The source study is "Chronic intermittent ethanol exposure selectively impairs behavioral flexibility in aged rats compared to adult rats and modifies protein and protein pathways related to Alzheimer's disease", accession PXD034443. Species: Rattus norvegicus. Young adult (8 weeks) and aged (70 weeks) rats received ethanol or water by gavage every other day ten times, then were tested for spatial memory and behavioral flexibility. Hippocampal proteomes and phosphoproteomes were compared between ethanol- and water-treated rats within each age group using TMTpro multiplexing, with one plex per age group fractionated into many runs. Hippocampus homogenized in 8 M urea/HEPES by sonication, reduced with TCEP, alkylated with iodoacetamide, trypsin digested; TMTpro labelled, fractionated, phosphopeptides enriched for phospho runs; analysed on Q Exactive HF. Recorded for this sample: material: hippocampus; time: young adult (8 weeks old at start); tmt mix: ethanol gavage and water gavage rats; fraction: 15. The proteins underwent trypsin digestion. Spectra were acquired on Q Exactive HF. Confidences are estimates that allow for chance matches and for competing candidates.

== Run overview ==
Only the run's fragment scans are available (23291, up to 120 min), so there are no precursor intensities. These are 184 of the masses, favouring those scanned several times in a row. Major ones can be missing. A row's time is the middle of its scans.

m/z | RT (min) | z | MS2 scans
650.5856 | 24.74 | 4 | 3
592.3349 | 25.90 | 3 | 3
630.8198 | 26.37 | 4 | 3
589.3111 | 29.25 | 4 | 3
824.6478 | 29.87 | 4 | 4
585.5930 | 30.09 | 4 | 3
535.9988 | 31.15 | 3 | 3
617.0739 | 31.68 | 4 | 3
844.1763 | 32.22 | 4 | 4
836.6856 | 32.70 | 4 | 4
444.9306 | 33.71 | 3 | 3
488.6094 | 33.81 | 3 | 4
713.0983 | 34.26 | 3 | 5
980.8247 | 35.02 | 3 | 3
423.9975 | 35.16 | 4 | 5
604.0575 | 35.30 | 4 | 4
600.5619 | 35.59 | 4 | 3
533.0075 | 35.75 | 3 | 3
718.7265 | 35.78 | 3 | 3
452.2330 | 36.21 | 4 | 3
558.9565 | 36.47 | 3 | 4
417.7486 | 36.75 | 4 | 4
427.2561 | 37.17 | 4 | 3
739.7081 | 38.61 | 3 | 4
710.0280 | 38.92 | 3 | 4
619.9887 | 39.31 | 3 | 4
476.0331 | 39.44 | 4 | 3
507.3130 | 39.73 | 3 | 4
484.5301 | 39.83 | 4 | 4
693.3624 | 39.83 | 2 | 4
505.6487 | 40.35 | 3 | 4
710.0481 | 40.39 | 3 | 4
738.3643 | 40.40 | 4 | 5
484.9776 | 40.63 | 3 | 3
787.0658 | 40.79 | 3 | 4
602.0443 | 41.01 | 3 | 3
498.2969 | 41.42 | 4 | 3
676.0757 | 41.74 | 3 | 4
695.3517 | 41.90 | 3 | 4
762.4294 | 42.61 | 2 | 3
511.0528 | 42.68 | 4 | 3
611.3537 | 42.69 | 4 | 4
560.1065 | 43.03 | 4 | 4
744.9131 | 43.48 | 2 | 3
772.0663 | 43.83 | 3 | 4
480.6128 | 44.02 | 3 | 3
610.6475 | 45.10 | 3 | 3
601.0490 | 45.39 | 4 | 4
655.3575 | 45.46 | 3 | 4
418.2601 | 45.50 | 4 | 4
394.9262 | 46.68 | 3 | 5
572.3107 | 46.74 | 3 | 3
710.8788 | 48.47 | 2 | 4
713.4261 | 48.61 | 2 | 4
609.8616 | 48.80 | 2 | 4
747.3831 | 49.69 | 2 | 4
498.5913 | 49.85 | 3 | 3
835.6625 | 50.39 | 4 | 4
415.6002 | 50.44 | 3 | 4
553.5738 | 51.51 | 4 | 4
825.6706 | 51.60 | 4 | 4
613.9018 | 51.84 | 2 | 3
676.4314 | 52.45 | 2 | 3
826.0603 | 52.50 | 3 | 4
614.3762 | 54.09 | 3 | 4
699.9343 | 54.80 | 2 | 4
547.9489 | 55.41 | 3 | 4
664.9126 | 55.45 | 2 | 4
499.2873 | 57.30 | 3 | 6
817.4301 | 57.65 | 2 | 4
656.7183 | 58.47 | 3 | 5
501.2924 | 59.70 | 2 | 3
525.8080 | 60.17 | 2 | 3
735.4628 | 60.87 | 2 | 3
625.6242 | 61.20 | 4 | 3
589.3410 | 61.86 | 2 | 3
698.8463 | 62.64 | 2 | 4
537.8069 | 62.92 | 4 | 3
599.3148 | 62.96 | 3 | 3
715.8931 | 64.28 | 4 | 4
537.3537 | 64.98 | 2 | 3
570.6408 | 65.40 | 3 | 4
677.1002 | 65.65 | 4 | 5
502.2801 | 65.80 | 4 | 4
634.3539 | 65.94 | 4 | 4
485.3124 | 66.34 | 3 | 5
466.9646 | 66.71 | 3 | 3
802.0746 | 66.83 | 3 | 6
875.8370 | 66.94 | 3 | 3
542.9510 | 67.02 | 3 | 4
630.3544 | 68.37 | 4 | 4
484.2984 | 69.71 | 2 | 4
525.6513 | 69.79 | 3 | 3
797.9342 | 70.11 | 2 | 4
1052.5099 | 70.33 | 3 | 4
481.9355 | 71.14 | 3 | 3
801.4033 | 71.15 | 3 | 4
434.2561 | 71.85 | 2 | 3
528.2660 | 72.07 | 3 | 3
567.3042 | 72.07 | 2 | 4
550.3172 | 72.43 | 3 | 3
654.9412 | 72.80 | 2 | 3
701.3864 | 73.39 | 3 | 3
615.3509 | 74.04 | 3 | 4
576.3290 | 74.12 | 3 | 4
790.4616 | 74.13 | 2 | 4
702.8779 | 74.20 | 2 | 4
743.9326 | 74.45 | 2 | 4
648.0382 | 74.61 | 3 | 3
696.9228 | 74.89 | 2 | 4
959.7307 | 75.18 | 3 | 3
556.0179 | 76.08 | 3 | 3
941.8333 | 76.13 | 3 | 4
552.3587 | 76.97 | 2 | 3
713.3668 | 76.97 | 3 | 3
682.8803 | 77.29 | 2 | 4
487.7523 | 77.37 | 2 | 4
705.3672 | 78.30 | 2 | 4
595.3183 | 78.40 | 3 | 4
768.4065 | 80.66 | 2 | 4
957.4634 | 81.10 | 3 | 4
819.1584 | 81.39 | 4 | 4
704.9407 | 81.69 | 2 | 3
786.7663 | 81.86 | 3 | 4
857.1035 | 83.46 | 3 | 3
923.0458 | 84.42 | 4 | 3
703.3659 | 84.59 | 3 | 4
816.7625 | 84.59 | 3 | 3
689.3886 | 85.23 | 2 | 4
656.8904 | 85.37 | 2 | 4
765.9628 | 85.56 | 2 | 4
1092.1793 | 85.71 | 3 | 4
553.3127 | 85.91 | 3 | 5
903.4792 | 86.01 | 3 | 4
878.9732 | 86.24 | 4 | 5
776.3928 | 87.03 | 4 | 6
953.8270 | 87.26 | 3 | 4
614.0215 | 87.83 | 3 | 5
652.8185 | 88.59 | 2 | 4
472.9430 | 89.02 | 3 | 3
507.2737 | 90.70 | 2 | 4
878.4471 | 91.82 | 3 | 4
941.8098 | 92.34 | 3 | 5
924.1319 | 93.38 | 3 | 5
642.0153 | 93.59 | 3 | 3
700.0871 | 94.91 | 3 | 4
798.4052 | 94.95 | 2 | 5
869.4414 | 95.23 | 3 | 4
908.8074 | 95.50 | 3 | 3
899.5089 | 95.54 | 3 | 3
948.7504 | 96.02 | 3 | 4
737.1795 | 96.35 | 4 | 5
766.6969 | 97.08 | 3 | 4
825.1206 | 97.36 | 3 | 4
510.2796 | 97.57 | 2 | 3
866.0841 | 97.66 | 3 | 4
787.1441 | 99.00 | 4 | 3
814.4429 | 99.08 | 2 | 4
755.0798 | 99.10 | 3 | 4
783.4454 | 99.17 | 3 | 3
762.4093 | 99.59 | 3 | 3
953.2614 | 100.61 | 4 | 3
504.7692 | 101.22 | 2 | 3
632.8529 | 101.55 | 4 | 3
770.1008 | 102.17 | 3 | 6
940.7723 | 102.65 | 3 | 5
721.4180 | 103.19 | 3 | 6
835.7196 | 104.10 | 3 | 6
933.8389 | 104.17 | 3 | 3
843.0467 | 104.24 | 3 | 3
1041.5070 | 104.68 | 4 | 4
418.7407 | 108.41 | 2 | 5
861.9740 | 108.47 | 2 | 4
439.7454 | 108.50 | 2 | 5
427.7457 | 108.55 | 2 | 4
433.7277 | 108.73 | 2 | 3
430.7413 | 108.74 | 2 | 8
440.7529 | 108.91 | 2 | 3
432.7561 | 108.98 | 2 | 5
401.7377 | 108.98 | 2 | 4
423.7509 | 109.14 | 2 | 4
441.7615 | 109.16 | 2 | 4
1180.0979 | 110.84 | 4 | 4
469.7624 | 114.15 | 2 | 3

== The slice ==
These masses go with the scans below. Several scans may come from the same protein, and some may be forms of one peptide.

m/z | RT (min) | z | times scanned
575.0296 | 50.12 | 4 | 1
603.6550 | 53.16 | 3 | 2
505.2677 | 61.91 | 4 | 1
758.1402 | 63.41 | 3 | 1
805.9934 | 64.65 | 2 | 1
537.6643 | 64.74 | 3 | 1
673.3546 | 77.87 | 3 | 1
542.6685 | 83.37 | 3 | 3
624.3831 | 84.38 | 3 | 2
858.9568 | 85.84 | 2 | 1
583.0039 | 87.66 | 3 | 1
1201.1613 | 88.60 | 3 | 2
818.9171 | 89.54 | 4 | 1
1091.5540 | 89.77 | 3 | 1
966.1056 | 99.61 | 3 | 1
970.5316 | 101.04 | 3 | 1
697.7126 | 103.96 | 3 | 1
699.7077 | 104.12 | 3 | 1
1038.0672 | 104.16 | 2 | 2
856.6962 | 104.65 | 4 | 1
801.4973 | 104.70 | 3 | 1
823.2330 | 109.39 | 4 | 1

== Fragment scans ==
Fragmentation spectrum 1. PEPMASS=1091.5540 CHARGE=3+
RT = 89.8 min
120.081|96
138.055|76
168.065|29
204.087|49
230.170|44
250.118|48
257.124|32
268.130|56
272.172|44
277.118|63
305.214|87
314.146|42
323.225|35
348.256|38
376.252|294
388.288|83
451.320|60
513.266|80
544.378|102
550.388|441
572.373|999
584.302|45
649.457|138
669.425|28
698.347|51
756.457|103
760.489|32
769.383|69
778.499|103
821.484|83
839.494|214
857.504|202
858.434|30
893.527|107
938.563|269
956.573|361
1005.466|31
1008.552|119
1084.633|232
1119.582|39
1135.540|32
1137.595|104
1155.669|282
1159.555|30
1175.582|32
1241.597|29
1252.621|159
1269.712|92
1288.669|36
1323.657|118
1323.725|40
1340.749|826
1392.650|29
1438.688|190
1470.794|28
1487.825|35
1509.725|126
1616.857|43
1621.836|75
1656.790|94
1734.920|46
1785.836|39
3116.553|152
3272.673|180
Call: (+304.21)-APVPSTVQANAFEFADADEDDEVK(+304.21)V
ID confidence: near certain
Ion assignments:
550.388  y2
649.457  y3
778.499  y4
893.527  y5
1008.552  y6
1137.595  y7
1252.621  y8
1323.657  y9
1438.688  y10
1509.725  y11
1656.790  y12
1785.836  y13
376.252  b1
572.373  b3
669.425  b4
756.457  b5
857.504  b6
956.573  b7
1084.633  b8
1155.669  b9
1269.712  b10
1340.749  b11
1487.825  b12
1616.857  b13
760.489  y4-H2O
1119.582  y7-H2O
839.494  b6-H2O
938.563  b7-H2O
1323.725  b11-NH3
1470.794  b12-NH3
348.256  a1
544.378  a3
257.124  internal ANA
277.118  internal FE
314.146  internal QAN
513.266  internal PSTVQ
584.302  internal PSTVQA
120.081  immonium F
305.214  cleaved tag

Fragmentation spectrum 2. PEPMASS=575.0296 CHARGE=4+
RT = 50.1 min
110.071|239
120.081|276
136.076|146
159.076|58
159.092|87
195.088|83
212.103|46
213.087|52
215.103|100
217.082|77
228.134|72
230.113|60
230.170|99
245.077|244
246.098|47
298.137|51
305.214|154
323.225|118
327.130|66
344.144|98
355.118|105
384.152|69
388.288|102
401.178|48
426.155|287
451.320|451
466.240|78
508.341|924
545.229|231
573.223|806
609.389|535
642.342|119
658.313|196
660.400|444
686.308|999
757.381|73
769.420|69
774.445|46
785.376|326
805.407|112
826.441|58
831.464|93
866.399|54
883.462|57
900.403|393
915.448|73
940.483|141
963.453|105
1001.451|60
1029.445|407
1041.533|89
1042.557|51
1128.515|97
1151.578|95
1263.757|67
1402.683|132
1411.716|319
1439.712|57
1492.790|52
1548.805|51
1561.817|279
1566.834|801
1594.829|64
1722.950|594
Call: HGC(+57.02)AFLVDEVQTGGGC(+57.02)TGK(+304.21)
ID confidence: near certain
Ion assignments:
451.320  y1
508.341  y2
609.389  y3
769.420  y4
826.441  y5
883.462  y6
940.483  y7
1041.533  y8
195.088  b2
355.118  b3
426.155  b4
573.223  b5
686.308  b6
785.376  b7
900.403  b8
1029.445  b9
1128.515  b10
1151.578  y9-H2O
545.229  a5
658.313  a6
757.381  a7
1001.451  a9
159.076  internal TG
212.103  internal QT-H2O
215.103  internal VD
217.082  internal DE-CO
228.134  internal VQ
230.113  internal QT
245.077  internal DE
344.144  internal VDE
110.071  immonium H
120.081  immonium F
305.214  cleaved tag

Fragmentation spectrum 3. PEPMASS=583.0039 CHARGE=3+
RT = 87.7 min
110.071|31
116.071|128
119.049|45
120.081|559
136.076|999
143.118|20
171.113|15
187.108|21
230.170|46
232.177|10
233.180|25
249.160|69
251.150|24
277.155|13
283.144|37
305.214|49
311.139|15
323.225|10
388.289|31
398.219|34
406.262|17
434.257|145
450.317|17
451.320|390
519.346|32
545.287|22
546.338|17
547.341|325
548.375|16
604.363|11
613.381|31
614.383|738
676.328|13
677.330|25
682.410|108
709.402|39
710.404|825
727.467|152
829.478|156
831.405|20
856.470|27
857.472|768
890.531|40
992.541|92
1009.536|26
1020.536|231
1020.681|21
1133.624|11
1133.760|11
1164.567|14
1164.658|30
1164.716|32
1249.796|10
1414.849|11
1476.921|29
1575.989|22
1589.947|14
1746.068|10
Call: (+304.21)-ELYFYIYK(+304.21)
ID confidence: near certain
Ion assignments:
451.320  y1
614.383  y2
727.467  y3
890.531  y4
434.257  b1
547.341  b2
710.404  b3
857.472  b4
1020.536  b5
1133.624  b6
406.262  a1
519.346  a2
682.410  a3
829.478  a4
992.541  a5
249.160  internal LY-CO
277.155  internal LY
283.144  internal YF-CO
311.139  internal YF
120.081  immonium F
136.076  immonium Y
305.214  cleaved tag

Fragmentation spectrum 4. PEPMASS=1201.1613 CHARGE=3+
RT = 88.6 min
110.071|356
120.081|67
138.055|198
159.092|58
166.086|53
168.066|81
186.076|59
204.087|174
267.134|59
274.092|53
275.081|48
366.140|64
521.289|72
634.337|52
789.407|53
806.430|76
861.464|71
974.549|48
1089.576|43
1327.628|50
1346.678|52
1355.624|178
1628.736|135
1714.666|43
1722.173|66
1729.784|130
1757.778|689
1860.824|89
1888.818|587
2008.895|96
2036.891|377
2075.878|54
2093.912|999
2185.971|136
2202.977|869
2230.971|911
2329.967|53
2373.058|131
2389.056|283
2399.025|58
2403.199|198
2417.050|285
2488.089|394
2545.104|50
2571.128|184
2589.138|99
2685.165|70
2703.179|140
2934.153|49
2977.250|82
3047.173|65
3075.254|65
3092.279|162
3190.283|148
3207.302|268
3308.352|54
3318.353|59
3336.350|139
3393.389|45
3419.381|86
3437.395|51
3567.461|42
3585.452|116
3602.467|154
Call: (+304.21)-SEERPYC(+57.02)EIC(+57.02)EMFGHWATNC(+57.02)NDDETF
ID confidence: very likely
Ion assignments:
166.086  y1
267.134  y2
521.289  b2
806.430  b4
1355.624  b8
1628.736  b10
1757.778  b11
1888.818  b12
2934.153  y23-H2O
789.407  b4-NH3
2075.878  b14-NH3
2399.025  b16-NH3
2571.128  b18-NH3
2685.165  b19-NH3
3419.381  b25-NH3
1327.628  a8
1729.784  a11
1860.824  a12
110.071  immonium H
120.081  immonium F
159.092  immonium W

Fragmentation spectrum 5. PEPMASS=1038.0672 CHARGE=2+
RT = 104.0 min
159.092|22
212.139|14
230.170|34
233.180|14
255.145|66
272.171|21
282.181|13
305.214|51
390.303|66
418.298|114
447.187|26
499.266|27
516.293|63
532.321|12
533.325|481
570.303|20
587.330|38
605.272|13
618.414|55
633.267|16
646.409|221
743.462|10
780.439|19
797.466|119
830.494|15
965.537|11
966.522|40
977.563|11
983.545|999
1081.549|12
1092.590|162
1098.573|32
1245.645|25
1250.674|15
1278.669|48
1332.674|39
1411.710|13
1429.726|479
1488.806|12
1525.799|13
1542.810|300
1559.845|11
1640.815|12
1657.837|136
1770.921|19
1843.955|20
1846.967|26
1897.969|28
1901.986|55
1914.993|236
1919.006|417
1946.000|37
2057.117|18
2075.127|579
Call: (+304.21)-IDIPSFDWPIAPFPR
ID confidence: near certain
Ion assignments:
272.171  y2
516.293  y4
587.330  y5
797.466  y7
983.545  y8
1098.573  y9
1245.645  y10
1332.674  y11
1429.726  y12
1542.810  y13
1657.837  y14
418.298  b1
533.325  b2
646.409  b3
743.462  b4
830.494  b5
977.563  b6
1092.590  b7
1278.669  b8
1488.806  b10
1559.845  b11
255.145  y2-NH3
499.266  y4-NH3
570.303  y5-NH3
780.439  y7-NH3
966.522  y8-NH3
1081.549  y9-NH3
1411.710  y12-H2O
1640.815  y14-NH3
390.303  a1
618.414  a3
1250.674  a8
2075.127  precursor
282.181  internal PIA
447.187  internal PSFD
633.267  internal PSFDW
159.092  immonium W
305.214  cleaved tag

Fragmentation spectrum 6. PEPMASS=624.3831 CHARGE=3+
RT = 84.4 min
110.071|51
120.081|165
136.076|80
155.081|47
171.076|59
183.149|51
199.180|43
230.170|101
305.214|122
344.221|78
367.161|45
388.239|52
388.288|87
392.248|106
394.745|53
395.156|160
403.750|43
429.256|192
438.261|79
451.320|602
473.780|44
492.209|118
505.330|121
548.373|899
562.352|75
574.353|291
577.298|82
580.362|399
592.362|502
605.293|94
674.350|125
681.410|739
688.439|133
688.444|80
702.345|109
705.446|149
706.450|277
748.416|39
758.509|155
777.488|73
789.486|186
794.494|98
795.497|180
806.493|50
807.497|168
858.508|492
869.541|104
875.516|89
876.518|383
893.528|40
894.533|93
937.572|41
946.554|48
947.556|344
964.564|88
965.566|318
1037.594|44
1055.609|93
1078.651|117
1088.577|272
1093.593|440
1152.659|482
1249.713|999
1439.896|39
Call: (+304.21)-SISLTSALLTEK(+304.21)
ID confidence: near certain
Ion assignments:
451.320  y1
580.362  y2
681.410  y3
794.494  y4
392.248  b1
505.330  b2
592.362  b3
705.446  b4
806.493  b5
893.528  b6
964.564  b7
562.352  y2-H2O
574.353  b3-H2O
875.516  b6-H2O
946.554  b7-H2O
305.214  cleaved tag

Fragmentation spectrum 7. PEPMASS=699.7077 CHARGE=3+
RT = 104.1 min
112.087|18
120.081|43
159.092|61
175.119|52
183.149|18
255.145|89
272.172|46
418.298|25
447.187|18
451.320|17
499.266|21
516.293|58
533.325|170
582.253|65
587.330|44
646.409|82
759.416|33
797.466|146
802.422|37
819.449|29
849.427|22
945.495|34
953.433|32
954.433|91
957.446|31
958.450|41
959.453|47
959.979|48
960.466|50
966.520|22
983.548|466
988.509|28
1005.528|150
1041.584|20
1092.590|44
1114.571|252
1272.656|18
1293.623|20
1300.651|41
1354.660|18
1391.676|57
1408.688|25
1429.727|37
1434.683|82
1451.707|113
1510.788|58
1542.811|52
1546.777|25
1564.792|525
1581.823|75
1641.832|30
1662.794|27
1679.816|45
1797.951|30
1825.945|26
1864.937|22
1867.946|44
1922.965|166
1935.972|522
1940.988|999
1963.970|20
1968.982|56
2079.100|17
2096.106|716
Against scan 5, this peptide measures about 21.98 Da heavier. The peaks in common include scan 5's b1, b2, b3, y2, y4, y5, y7 and y8. Shifted by that mass: that scan's b7 to 1114.571, b8 to 1300.651, b10 to 1510.788, b11 to 1581.823, y11 to 1354.660.
Call: (+304.21)-IDIPSFDWPIAPFPR with a sodium ion in place of a proton (+21.982 Da) (unlocalised)
ID confidence: very likely
Ion assignments:
175.119  y1
272.172  y2
516.293  y4
587.330  y5
797.466  y7
983.548  y8
1354.660  y11
1451.707  y12
1564.792  y13
1679.816  y14
418.298  b1
533.325  b2
646.409  b3
1114.571  b7
1300.651  b8
1510.788  b10
1581.823  b11
1825.945  b13
255.145  y2-NH3
499.266  y4-NH3
966.520  y8-NH3
1434.683  y12-NH3
1546.777  y13-H2O
1662.794  y14-NH3
1272.656  a8
1797.951  a13
112.087  immonium R-NH3
120.081  immonium F
159.092  immonium W

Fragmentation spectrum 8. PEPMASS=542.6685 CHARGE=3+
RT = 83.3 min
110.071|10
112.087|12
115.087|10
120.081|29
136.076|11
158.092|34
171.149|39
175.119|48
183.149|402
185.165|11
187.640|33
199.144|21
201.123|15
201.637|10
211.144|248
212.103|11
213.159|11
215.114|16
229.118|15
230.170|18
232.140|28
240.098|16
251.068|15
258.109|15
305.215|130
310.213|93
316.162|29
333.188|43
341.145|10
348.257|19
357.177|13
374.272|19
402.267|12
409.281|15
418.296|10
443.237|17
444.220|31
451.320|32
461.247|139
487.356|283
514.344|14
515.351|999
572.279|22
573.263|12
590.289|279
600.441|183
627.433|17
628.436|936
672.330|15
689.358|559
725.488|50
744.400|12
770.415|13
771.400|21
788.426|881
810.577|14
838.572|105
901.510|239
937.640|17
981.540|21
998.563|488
Call: (+304.21)-PLIPIVVEQTGR
ID confidence: near certain
Ion assignments:
175.119  y1
232.140  y2
333.188  y3
461.247  y4
590.289  y5
689.358  y6
788.426  y7
901.510  y8
998.563  y9
402.267  b1
515.351  b2
628.436  b3
725.488  b4
838.572  b5
937.640  b6
158.092  y1-NH3
215.114  y2-NH3
316.162  y3-NH3
443.237  y4-H2O
444.220  y4-NH3
572.279  y5-H2O
573.263  y5-NH3
672.330  y6-NH3
770.415  y7-H2O
771.400  y7-NH3
981.540  y9-NH3
374.272  a1
487.356  a2
600.441  a3
810.577  a5
171.149  internal VV-CO
183.149  internal IP-CO
185.165  internal IV-CO
199.144  internal VV
201.123  internal VE-CO
211.144  internal IP
213.159  internal IV
229.118  internal VE
240.098  internal EQ-H2O
258.109  internal EQ
310.213  internal PIV
357.177  internal VEQ
409.281  internal PIVV
112.087  immonium R-NH3
305.215  cleaved tag

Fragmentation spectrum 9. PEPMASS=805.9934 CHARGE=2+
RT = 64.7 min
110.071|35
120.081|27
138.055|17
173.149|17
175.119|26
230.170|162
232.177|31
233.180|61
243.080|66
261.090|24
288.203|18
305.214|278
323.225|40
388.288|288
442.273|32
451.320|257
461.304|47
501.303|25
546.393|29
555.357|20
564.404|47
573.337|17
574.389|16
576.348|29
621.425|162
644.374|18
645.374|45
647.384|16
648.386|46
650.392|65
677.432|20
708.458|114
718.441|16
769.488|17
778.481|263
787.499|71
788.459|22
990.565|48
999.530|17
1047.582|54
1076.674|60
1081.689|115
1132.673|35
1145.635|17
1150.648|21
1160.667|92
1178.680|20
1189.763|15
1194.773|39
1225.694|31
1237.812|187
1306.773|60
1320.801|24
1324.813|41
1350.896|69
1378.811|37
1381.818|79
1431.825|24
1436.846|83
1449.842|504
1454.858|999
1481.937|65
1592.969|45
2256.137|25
Call: (+42.01)-SMLK(+304.21)PSGLK(+304.21)
ID confidence: near certain
Ion assignments:
451.320  y1
564.404  y2
621.425  y3
708.458  y4
1237.812  y6
1350.896  y7
1481.937  y8
261.090  b2
990.565  b6
1047.582  b7
1160.667  b8
546.393  y2-H2O
787.499  y5-H2O
243.080  b2-H2O
788.459  b4-H2O
1132.673  a8
677.432  internal MLK(+304.21)
305.214  cleaved tag

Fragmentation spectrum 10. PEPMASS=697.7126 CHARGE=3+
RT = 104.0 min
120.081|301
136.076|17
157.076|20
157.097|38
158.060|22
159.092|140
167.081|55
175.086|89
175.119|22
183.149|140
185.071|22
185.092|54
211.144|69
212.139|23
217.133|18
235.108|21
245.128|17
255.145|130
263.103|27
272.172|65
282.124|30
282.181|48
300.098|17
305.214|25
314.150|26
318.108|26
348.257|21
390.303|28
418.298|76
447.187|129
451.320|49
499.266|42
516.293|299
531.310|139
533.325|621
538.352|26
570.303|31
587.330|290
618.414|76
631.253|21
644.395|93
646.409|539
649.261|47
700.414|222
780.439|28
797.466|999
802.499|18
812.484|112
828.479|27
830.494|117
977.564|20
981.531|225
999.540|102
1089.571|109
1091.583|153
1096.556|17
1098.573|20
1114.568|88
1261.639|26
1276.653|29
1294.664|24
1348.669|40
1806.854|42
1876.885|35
Relative to scan 5, this peptide measures about 16.00 Da heavier. The peaks in common include that scan's b2, b3, b5, b6, y2, y4, y5 and y7. Moved by the same mass: scan 5's b8 to 1294.664, y8 to 999.540, y9 to 1114.568, y10 to 1261.639, y11 to 1348.669.
Call: (+304.21)-IDIPSFDW(+15.99)PIAPFPR
ID confidence: very likely
Ion assignments:
175.119  y1
272.172  y2
516.293  y4
587.330  y5
700.414  y6
797.466  y7
999.540  y8
1114.568  y9
1261.639  y10
1348.669  y11
418.298  b1
533.325  b2
646.409  b3
830.494  b5
977.564  b6
1294.664  b8
255.145  y2-NH3
499.266  y4-NH3
570.303  y5-NH3
780.439  y7-NH3
1096.556  y9-H2O
812.484  b5-H2O
1276.653  b8-H2O
390.303  a1
618.414  a3
802.499  a5
157.097  internal PS-CO
167.081  internal PS-H2O
183.149  internal IP-CO
185.092  internal PS
211.144  internal IP
217.133  internal PF-CO
235.108  internal SF
245.128  internal PF
263.103  internal FD
282.181  internal PIA
318.108  internal DW(+15.99)
447.187  internal PSFD
649.261  internal PSFDW(+15.99)
120.081  immonium F
159.092  immonium W
305.214  cleaved tag

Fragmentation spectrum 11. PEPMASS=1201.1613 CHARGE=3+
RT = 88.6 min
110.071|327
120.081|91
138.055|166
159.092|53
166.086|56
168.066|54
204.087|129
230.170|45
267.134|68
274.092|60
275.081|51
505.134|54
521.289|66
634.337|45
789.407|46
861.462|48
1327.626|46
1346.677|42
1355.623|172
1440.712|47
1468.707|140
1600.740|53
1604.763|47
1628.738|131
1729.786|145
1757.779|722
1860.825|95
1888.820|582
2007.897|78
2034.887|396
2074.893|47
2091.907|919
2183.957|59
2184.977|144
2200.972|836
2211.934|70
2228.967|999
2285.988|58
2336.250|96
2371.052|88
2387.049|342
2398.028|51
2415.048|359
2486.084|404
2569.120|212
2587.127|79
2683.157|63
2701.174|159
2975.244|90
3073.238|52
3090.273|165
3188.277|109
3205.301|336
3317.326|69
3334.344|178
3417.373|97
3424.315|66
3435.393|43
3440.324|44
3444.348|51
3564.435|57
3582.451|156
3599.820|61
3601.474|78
Same precursor as scan 4 and at about the same time. The peaks in common include scan 4's b2, b8, b10, b11, b12, y1 and y2.
Call: (+304.21)-SEERPYC(+57.02)EIC(+57.02)EMFGHWATNC(+57.02)NDDETF
ID confidence: very likely
Ion assignments:
166.086  y1
267.134  y2
521.289  b2
1355.623  b8
1468.707  b9
1628.738  b10
1757.779  b11
1888.820  b12
789.407  b4-NH3
2074.893  b14-H2O
2398.028  b16-H2O
3188.277  b23-H2O
3317.326  b24-H2O
1327.626  a8
1440.712  a9
1600.740  a10
1729.786  a11
1860.825  a12
3601.474  precursor
505.134  internal C(+57.02)NDD
110.071  immonium H
120.081  immonium F
159.092  immonium W

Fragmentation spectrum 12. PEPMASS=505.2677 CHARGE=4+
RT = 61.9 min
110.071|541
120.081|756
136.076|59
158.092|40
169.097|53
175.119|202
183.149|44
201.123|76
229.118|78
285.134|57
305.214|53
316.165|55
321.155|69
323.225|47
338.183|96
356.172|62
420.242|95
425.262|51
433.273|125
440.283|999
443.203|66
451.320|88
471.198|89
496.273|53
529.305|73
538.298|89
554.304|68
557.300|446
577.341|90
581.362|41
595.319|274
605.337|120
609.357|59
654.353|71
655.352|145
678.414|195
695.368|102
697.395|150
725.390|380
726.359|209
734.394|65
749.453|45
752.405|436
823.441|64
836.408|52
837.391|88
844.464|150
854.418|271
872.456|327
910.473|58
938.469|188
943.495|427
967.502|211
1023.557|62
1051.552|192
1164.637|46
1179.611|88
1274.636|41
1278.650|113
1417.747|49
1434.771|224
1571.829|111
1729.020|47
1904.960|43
Call: (+304.21)-IDAFHYIQMGTVYR
ID confidence: near certain
Ion assignments:
175.119  y1
338.183  y2
538.298  y4
595.319  y5
726.359  y6
854.418  y7
967.502  y8
1051.552  b6
1164.637  b7
158.092  y1-NH3
321.155  y2-NH3
836.408  y7-H2O
837.391  y7-NH3
1023.557  a6
356.172  internal AFH
471.198  internal DAFH
110.071  immonium H
120.081  immonium F
136.076  immonium Y
305.214  cleaved tag

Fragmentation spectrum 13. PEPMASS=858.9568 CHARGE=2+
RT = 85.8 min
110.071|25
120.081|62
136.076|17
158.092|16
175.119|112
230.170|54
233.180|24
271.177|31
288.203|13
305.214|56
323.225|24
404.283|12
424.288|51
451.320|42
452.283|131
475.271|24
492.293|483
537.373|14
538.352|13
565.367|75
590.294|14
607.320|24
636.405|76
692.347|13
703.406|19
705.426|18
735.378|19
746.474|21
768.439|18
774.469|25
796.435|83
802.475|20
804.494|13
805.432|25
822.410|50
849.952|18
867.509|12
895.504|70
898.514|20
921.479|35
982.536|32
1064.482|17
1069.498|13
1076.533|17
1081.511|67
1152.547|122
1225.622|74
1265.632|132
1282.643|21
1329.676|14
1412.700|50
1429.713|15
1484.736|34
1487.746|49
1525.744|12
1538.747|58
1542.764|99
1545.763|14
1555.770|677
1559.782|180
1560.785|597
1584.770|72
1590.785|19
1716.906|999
Call: (+304.21)-FLAC(+57.02)VSQDGFLR
ID confidence: near certain
Ion assignments:
175.119  y1
288.203  y2
492.293  y4
607.320  y5
735.378  y6
822.410  y7
921.479  y8
1081.511  y9
1152.547  y10
1265.632  y11
452.283  b1
565.367  b2
636.405  b3
796.435  b4
895.504  b5
982.536  b6
1225.622  b8
1282.643  b9
1429.713  b10
158.092  y1-NH3
271.177  y2-NH3
475.271  y4-NH3
590.294  y5-NH3
1064.482  y9-NH3
424.288  a1
537.373  a2
768.439  a4
867.509  a5
849.952  precursor-H2O++
1716.906  precursor
120.081  immonium F
305.214  cleaved tag

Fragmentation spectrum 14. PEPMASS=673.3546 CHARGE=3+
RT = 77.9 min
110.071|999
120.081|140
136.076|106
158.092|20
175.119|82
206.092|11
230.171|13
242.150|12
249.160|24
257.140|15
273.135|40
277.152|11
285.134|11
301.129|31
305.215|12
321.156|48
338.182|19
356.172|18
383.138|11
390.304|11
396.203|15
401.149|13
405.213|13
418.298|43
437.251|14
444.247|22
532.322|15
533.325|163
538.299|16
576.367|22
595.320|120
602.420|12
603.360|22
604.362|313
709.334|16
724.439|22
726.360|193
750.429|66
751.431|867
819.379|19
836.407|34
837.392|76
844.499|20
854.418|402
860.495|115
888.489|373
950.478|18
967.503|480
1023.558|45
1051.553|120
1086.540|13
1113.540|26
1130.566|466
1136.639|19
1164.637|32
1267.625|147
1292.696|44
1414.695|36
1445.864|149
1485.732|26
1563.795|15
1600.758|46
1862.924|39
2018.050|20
Same neutral mass as scan 12, at another charge, but 16 min later. Shared peaks include scan 12's b7, y1, y2, y4, y5, y6, y7 and y8.
Call: (+304.21)-IDAFHYIQMGTVYR
ID confidence: near certain
Ion assignments:
175.119  y1
338.182  y2
437.251  y3
538.299  y4
595.320  y5
726.360  y6
854.418  y7
967.503  y8
1130.566  y9
1267.625  y10
1414.695  y11
1485.732  y12
1600.758  y13
418.298  b1
533.325  b2
604.362  b3
751.431  b4
888.489  b5
1051.553  b6
1164.637  b7
1292.696  b8
158.092  y1-NH3
321.156  y2-NH3
709.334  y6-NH3
836.407  y7-H2O
837.392  y7-NH3
950.478  y8-NH3
1113.540  y9-NH3
1563.795  b11-H2O
390.304  a1
576.367  a3
860.495  a5
1023.558  a6
1136.639  a7
2018.050  precursor
242.150  internal IQ
257.140  internal FH-CO
273.135  internal HY-CO
285.134  internal FH
301.129  internal HY
356.172  internal AFH
405.213  internal YIQ
110.071  immonium H
120.081  immonium F
136.076  immonium Y
305.215  cleaved tag

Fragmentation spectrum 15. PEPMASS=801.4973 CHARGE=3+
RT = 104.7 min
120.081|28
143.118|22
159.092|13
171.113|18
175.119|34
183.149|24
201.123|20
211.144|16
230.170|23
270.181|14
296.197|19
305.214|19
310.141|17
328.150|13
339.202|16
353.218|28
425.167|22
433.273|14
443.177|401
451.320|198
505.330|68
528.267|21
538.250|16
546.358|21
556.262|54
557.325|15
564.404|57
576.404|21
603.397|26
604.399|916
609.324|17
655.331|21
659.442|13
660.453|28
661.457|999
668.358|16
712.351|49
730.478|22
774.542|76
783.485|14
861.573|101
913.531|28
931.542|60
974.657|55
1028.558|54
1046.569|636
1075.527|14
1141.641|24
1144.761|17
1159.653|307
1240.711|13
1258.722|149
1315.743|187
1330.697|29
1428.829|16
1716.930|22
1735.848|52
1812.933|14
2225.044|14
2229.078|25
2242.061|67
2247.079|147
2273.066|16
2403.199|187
Call: (+304.21)-SLVPTEDLVGIISIPLK(+304.21)
ID confidence: near certain
Ion assignments:
451.320  y1
564.404  y2
661.457  y3
774.542  y4
861.573  y5
974.657  y6
1144.761  y8
505.330  b2
604.399  b3
931.542  b6
1046.569  b7
1159.653  b8
1258.722  b9
1315.743  b10
1428.829  b11
913.531  b6-H2O
1028.558  b7-H2O
1141.641  b8-H2O
1240.711  b9-H2O
576.404  a3
143.118  internal GI-CO
171.113  internal GI
183.149  internal IP-CO
201.123  internal IS
211.144  internal IP
270.181  internal LVG
310.141  internal PTE-H2O
328.150  internal PTE
443.177  internal PTED
556.262  internal PTEDL
655.331  internal PTEDLV
305.214  cleaved tag

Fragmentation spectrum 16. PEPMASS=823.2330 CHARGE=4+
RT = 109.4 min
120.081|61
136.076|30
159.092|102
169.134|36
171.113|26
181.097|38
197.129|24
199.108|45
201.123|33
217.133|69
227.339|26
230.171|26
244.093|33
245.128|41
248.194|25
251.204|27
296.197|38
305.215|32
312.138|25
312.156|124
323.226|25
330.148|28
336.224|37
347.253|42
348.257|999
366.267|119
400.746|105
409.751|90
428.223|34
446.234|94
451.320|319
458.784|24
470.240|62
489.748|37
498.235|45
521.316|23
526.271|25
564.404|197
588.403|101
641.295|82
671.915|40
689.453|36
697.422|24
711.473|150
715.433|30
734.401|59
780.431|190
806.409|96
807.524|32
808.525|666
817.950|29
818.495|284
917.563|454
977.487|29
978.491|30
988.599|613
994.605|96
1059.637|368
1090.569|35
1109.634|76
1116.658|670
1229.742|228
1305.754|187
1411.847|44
Call: (+304.21)-ALVTEVAAGLLSLLPTMPVDWPFLK(+304.21)
ID confidence: near certain
Ion assignments:
451.320  y1
564.404  y2
711.473  y3
808.525  y4
994.605  y5
1109.634  y6
1305.754  y8
817.950  y11++
588.403  b3
689.453  b4
818.495  b5
917.563  b6
988.599  b7
1059.637  b8
1116.658  b9
1229.742  b10
1411.847  b12-H2O
348.257  a1
169.134  internal PV-CO
171.113  internal VA
181.097  internal PT-H2O
197.129  internal PV
199.108  internal PT
201.123  internal VT
217.133  internal PF-CO
245.128  internal PF
312.138  internal PTM-H2O
312.156  internal PVD
330.148  internal PTM
498.235  internal PVDW
526.271  internal PTMPV
641.295  internal PTMPVD
120.081  immonium F
159.092  immonium W
305.215  cleaved tag

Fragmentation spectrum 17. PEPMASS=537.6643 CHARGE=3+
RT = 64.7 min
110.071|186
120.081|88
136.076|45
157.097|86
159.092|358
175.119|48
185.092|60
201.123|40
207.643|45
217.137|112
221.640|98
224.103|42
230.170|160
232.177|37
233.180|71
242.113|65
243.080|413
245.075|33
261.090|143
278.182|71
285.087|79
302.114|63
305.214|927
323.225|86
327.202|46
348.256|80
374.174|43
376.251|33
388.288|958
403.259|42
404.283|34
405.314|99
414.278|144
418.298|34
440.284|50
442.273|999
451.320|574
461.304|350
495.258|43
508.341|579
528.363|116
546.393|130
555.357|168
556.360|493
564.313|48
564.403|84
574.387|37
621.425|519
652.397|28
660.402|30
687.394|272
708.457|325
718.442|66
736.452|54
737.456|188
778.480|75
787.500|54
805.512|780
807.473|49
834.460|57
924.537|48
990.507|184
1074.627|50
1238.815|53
The same neutral mass as scan 9, at another charge and at about the same time. The peaks in common include scan 9's b2, y1, y2, y3 and y4.
Call: (+42.01)-SMLK(+304.21)PSGLK(+304.21)
ID confidence: near certain
Ion assignments:
451.320  y1
564.403  y2
621.425  y3
708.457  y4
805.512  y5
403.259  y5++
261.090  b2
374.174  b3
546.393  y2-H2O
787.500  y5-H2O
243.080  b2-H2O
224.103  internal PSG-H2O
242.113  internal PSG
305.214  cleaved tag

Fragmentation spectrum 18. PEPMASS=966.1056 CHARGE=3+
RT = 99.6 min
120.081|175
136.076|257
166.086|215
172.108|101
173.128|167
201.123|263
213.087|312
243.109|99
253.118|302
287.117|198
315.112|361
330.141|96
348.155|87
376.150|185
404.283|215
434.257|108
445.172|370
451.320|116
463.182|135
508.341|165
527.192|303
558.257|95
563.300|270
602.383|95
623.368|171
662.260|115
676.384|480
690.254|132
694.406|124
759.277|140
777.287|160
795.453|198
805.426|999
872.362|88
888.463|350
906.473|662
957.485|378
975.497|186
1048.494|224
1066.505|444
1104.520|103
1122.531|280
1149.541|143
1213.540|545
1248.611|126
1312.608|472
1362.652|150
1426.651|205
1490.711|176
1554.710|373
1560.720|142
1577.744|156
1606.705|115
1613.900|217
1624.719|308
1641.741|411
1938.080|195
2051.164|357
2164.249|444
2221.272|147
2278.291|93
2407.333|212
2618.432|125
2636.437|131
Call: (+304.21)-EELETC(+57.02)M(+15.99)VNQSPGC(+57.02)PDYSILSF
ID confidence: near certain
Ion assignments:
166.086  y1
253.118  y2
434.257  b1
563.300  b2
676.384  b3
805.426  b4
906.473  b5
1066.505  b6
1213.540  b7
1312.608  b8
1426.651  b9
1554.710  b10
1641.741  b11
888.463  b5-H2O
1048.494  b6-H2O
1149.541  b7-CH4SO
1248.611  b8-CH4SO
1362.652  b9-CH4SO
1490.711  b10-CH4SO
1577.744  b11-CH4SO
1624.719  b11-NH3
173.128  internal SI-CO
201.123  internal SI
213.087  internal PD
243.109  internal NQ
315.112  internal PGC(+57.02)
330.141  internal NQS
376.150  internal PDY
463.182  internal PDYS
527.192  internal PGC(+57.02)PD
690.254  internal PGC(+57.02)PDY
120.081  immonium F
136.076  immonium Y

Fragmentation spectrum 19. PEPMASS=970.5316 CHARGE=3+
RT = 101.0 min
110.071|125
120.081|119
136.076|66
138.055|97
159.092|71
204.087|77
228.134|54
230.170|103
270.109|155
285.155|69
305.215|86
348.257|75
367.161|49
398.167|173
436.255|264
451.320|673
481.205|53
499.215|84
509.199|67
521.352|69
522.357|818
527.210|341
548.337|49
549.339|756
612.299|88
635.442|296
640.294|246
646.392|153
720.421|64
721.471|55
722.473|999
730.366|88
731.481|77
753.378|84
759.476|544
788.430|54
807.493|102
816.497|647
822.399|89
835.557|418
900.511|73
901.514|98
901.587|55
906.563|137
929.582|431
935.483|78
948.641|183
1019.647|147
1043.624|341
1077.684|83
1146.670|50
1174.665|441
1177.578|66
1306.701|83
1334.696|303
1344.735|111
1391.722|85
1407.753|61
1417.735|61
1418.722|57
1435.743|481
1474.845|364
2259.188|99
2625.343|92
Call: (+304.21)-MLPIGLNMC(+57.02)TPGDQELISLAK(+304.21)
ID confidence: near certain
Ion assignments:
451.320  y1
522.357  y2
635.442  y3
722.473  y4
835.557  y5
948.641  y6
1077.684  y7
1474.845  y11
436.255  b1
549.339  b2
646.392  b3
759.476  b4
816.497  b5
929.582  b6
1043.624  b7
1174.665  b8
1334.696  b9
1435.743  b10
1417.735  b10-H2O
1418.722  b10-NH3
731.481  a4
901.587  a6
1146.670  a8
1306.701  a9
1407.753  a10
228.134  internal LN
270.109  internal PGD
285.155  internal GLN
398.167  internal PGDQ
527.210  internal PGDQE
640.294  internal PGDQEL
305.215  cleaved tag

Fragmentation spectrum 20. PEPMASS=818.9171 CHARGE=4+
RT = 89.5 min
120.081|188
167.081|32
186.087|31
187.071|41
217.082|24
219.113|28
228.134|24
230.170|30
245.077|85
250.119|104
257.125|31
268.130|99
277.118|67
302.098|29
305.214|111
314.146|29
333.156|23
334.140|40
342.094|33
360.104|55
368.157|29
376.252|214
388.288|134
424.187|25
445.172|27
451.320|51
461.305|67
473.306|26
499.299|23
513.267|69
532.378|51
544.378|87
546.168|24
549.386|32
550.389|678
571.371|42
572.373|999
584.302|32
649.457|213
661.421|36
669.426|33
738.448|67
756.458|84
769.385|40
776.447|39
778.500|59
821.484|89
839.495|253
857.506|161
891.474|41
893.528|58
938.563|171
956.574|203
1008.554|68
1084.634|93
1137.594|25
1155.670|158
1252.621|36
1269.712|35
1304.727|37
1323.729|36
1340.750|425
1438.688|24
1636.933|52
The same neutral mass as scan 1, in a different charge state and at about the same time. The peaks in common include that scan's y2, y3, y4, y5, y6, y7, y8 and y10.
Call: (+304.21)-APVPSTVQANAFEFADADEDDEVK(+304.21)V
ID confidence: near certain
Ion assignments:
550.389  y2
649.457  y3
778.500  y4
893.528  y5
1008.554  y6
1137.594  y7
1252.621  y8
1438.688  y10
376.252  b1
473.306  b2
572.373  b3
669.426  b4
756.458  b5
857.506  b6
956.574  b7
1084.634  b8
1155.670  b9
1269.712  b10
1340.750  b11
532.378  y2-H2O
738.448  b5-H2O
839.495  b6-H2O
938.563  b7-H2O
1323.729  b11-NH3
544.378  a3
186.087  internal AN
187.071  internal AD
217.082  internal DE-CO
219.113  internal AF
228.134  internal VQ
245.077  internal DE
257.125  internal ANA
277.118  internal FE
302.098  internal DAD
314.146  internal QAN
333.156  internal NAF
334.140  internal FAD
342.094  internal DED-H2O
360.104  internal DED
424.187  internal FEF
513.267  internal PSTVQ
584.302  internal PSTVQA
661.421  internal EVK(+304.21)
776.447  internal DEVK(+304.21)
120.081  immonium F
305.214  cleaved tag

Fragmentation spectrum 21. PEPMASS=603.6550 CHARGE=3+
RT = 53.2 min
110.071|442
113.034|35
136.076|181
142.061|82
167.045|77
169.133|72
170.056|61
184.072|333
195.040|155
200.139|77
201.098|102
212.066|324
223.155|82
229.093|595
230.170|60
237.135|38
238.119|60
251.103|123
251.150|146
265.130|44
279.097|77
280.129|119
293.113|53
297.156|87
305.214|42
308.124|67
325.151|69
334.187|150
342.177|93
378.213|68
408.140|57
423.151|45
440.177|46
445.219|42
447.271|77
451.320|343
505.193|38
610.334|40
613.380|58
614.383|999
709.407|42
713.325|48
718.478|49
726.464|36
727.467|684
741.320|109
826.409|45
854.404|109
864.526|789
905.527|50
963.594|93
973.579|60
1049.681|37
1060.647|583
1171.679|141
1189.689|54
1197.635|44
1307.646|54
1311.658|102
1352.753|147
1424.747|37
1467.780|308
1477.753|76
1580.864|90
Call: NNIDYEPVHLYK(+304.21)
ID confidence: near certain
Ion assignments:
451.320  y1
614.383  y2
727.467  y3
864.526  y4
963.594  y5
1060.647  y6
1189.689  y7
1352.753  y8
1467.780  y9
1580.864  y10
229.093  b2
342.177  b3
1171.679  y7-H2O
212.066  b2-NH3
325.151  b3-NH3
440.177  b4-NH3
201.098  a2
223.155  internal HL-CO
237.135  internal VH
251.103  internal DY-CO
251.150  internal HL
279.097  internal DY
293.113  internal YE
334.187  internal PVH
408.140  internal DYE
447.271  internal PVHL
505.193  internal DYEP
610.334  internal PVHLY
110.071  immonium H
136.076  immonium Y
305.214  cleaved tag

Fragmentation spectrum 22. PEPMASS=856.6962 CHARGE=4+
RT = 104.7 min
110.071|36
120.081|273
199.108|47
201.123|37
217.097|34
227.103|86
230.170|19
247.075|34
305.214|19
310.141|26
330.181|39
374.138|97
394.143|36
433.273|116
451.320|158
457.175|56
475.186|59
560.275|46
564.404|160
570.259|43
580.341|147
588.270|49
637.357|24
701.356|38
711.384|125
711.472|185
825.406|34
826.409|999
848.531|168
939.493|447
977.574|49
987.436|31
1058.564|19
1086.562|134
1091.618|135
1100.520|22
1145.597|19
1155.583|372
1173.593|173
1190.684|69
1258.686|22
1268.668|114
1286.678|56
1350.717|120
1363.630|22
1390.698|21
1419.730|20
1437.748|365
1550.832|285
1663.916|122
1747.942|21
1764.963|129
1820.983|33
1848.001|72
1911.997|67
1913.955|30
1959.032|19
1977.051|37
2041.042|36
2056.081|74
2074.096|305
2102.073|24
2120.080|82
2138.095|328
Call: (+304.21)-QFMDIFSLPEM(+15.99)TLLSC(+57.02)VNEHFLK(+304.21)
ID confidence: near certain
Ion assignments:
451.320  y1
564.404  y2
711.472  y3
848.531  y4
977.574  y5
1091.618  y6
1190.684  y7
1350.717  y8
1437.748  y9
1550.832  y10
1663.916  y11
1764.963  y12
1911.997  y13
2041.042  y14
2138.095  y15
433.273  b1
580.341  b2
711.384  b3
826.409  b4
939.493  b5
1086.562  b6
1173.593  b7
1286.678  b8
1419.730  y9-H2O
1747.942  y12-NH3
1848.001  y13-CH4SO
1977.051  y14-CH4SO
2074.096  y15-CH4SO
2120.080  y15-H2O
1155.583  b7-H2O
1268.668  b8-H2O
1058.564  a6
1145.597  a7
1258.686  a8
199.108  internal PE-CO
201.123  internal SL
227.103  internal PE
247.075  internal MD
374.138  internal PEM(+15.99)
394.143  internal FMD
475.186  internal PEM(+15.99)T
588.270  internal PEM(+15.99)TL
701.356  internal PEM(+15.99)TLL
110.071  immonium H
120.081  immonium F
305.214  cleaved tag

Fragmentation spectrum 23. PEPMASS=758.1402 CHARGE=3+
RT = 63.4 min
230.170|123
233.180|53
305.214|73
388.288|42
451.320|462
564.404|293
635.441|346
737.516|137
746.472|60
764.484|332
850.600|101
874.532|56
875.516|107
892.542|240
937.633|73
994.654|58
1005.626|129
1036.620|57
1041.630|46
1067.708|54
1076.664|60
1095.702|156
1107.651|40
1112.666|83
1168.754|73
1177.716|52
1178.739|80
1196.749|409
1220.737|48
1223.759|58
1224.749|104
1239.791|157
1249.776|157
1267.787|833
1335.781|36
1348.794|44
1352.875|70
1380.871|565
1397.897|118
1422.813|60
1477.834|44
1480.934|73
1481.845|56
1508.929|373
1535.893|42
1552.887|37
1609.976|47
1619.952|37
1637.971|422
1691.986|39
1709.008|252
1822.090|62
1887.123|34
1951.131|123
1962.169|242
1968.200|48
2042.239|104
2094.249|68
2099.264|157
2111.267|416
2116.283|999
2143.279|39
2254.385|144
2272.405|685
Call: (+304.21)-K(+304.21)ISGTTALQEALK(+304.21)
ID confidence: near certain
Ion assignments:
451.320  y1
564.404  y2
635.441  y3
764.484  y4
892.542  y5
1005.626  y6
1076.664  y7
1177.716  y8
1335.781  y10
1422.813  y11
1535.893  y12
737.516  b1
850.600  b2
937.633  b3
994.654  b4
1095.702  b5
1196.749  b6
1267.787  b7
1380.871  b8
1508.929  b9
1637.971  b10
1709.008  b11
1822.090  b12
746.472  y4-H2O
874.532  y5-H2O
875.516  y5-NH3
1178.739  b6-H2O
1249.776  b7-H2O
1619.952  b10-H2O
1691.986  b11-NH3
1067.708  a5
1168.754  a6
1239.791  a7
1352.875  a8
1480.934  a9
1609.976  a10
2272.405  precursor
305.214  cleaved tag

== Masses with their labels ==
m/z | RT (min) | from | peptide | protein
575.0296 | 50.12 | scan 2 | HGC(+57.02)AFLVDEVQTGGGC(+57.02)TGK(+304.21) | Abat
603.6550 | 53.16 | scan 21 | NNIDYEPVHLYK(+304.21) | Nt5dc3
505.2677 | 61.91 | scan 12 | (+304.21)-IDAFHYIQMGTVYR | Nt5dc3
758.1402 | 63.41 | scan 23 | (+304.21)-K(+304.21)ISGTTALQEALK(+304.21) | Clip1 (or a close relative)
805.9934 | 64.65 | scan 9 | (+42.01)-SMLK(+304.21)PSGLK(+304.21) | Clip1
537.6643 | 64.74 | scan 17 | (+42.01)-SMLK(+304.21)PSGLK(+304.21) | Clip1
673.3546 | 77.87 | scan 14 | (+304.21)-IDAFHYIQMGTVYR | Nt5dc3
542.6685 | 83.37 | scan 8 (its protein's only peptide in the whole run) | (+304.21)-PLIPIVVEQTGR | Clpp (rests on one peptide)
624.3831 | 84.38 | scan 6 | (+304.21)-SISLTSALLTEK(+304.21) | Clip1
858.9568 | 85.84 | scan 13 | (+304.21)-FLAC(+57.02)VSQDGFLR | Wdr20
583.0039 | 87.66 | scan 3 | (+304.21)-ELYFYIYK(+304.21) | Wdr20
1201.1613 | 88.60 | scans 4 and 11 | (+304.21)-SEERPYC(+57.02)EIC(+57.02)EMFGHWATNC(+57.02)NDDETF | Clip1
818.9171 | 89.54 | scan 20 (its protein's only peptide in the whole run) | (+304.21)-APVPSTVQANAFEFADADEDDEVK(+304.21)V | Cdc42ep1 (rests on one peptide)
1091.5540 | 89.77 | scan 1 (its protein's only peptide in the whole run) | (+304.21)-APVPSTVQANAFEFADADEDDEVK(+304.21)V | Cdc42ep1 (rests on one peptide)
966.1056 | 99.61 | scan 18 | (+304.21)-EELETC(+57.02)M(+15.99)VNQSPGC(+57.02)PDYSILSF | Abat
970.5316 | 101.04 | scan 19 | (+304.21)-MLPIGLNMC(+57.02)TPGDQELISLAK(+304.21) | Ryr3
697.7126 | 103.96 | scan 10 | (+304.21)-IDIPSFDW(+15.99)PIAPFPR | Abat
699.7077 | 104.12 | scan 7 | (+304.21)-IDIPSFDWPIAPFPR, carrying a sodium ion in place of a proton (+21.982 Da) at an undetermined site | Abat
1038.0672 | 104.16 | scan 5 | (+304.21)-IDIPSFDWPIAPFPR | Abat
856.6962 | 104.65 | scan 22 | (+304.21)-QFMDIFSLPEM(+15.99)TLLSC(+57.02)VNEHFLK(+304.21) | Nt5dc3
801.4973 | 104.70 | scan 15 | (+304.21)-SLVPTEDLVGIISIPLK(+304.21) | Ryr3
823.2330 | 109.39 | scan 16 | (+304.21)-ALVTEVAAGLLSLLPTMPVDWPFLK(+304.21) | Wfs1

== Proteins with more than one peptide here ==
- Scans 2, 5, 7, 10 and 18: 3 peptides of 4-aminobutyrate aminotransferase, mitochondrial (Abat, P50554). These scans cover residues 192-213, 236-250 and 319-337 of its 500 residues.
- Scans 3 and 13: 2 peptides of WD repeat domain 20 (Wdr20, A0A8I6A891). These scans cover residues 72-79 and 308-319 of its 643 residues.
- Scans 4, 6, 9, 11, 17 and 23: 4 peptides of CAP-Gly domain-containing linker protein 1 (Clip1, Q9JK25). These scans cover residues 2-10, 345-357, 1114-1125 and 1295-1320 of its 1320 residues. 1 of the peptides could also come from a close relative.
- Scans 12, 14, 21 and 22: 3 peptides of 5'-nucleotidase domain containing 3 (Nt5dc3, D3ZAI6). These scans cover residues 160-173 and 212-246 of its 546 residues.
- Scans 15 and 19: 2 peptides of Ryanodine receptor 3 (Ryr3, A0ABK0LPH6). These scans cover residues 2328-2344 and 3380-3400 of its 4875 residues.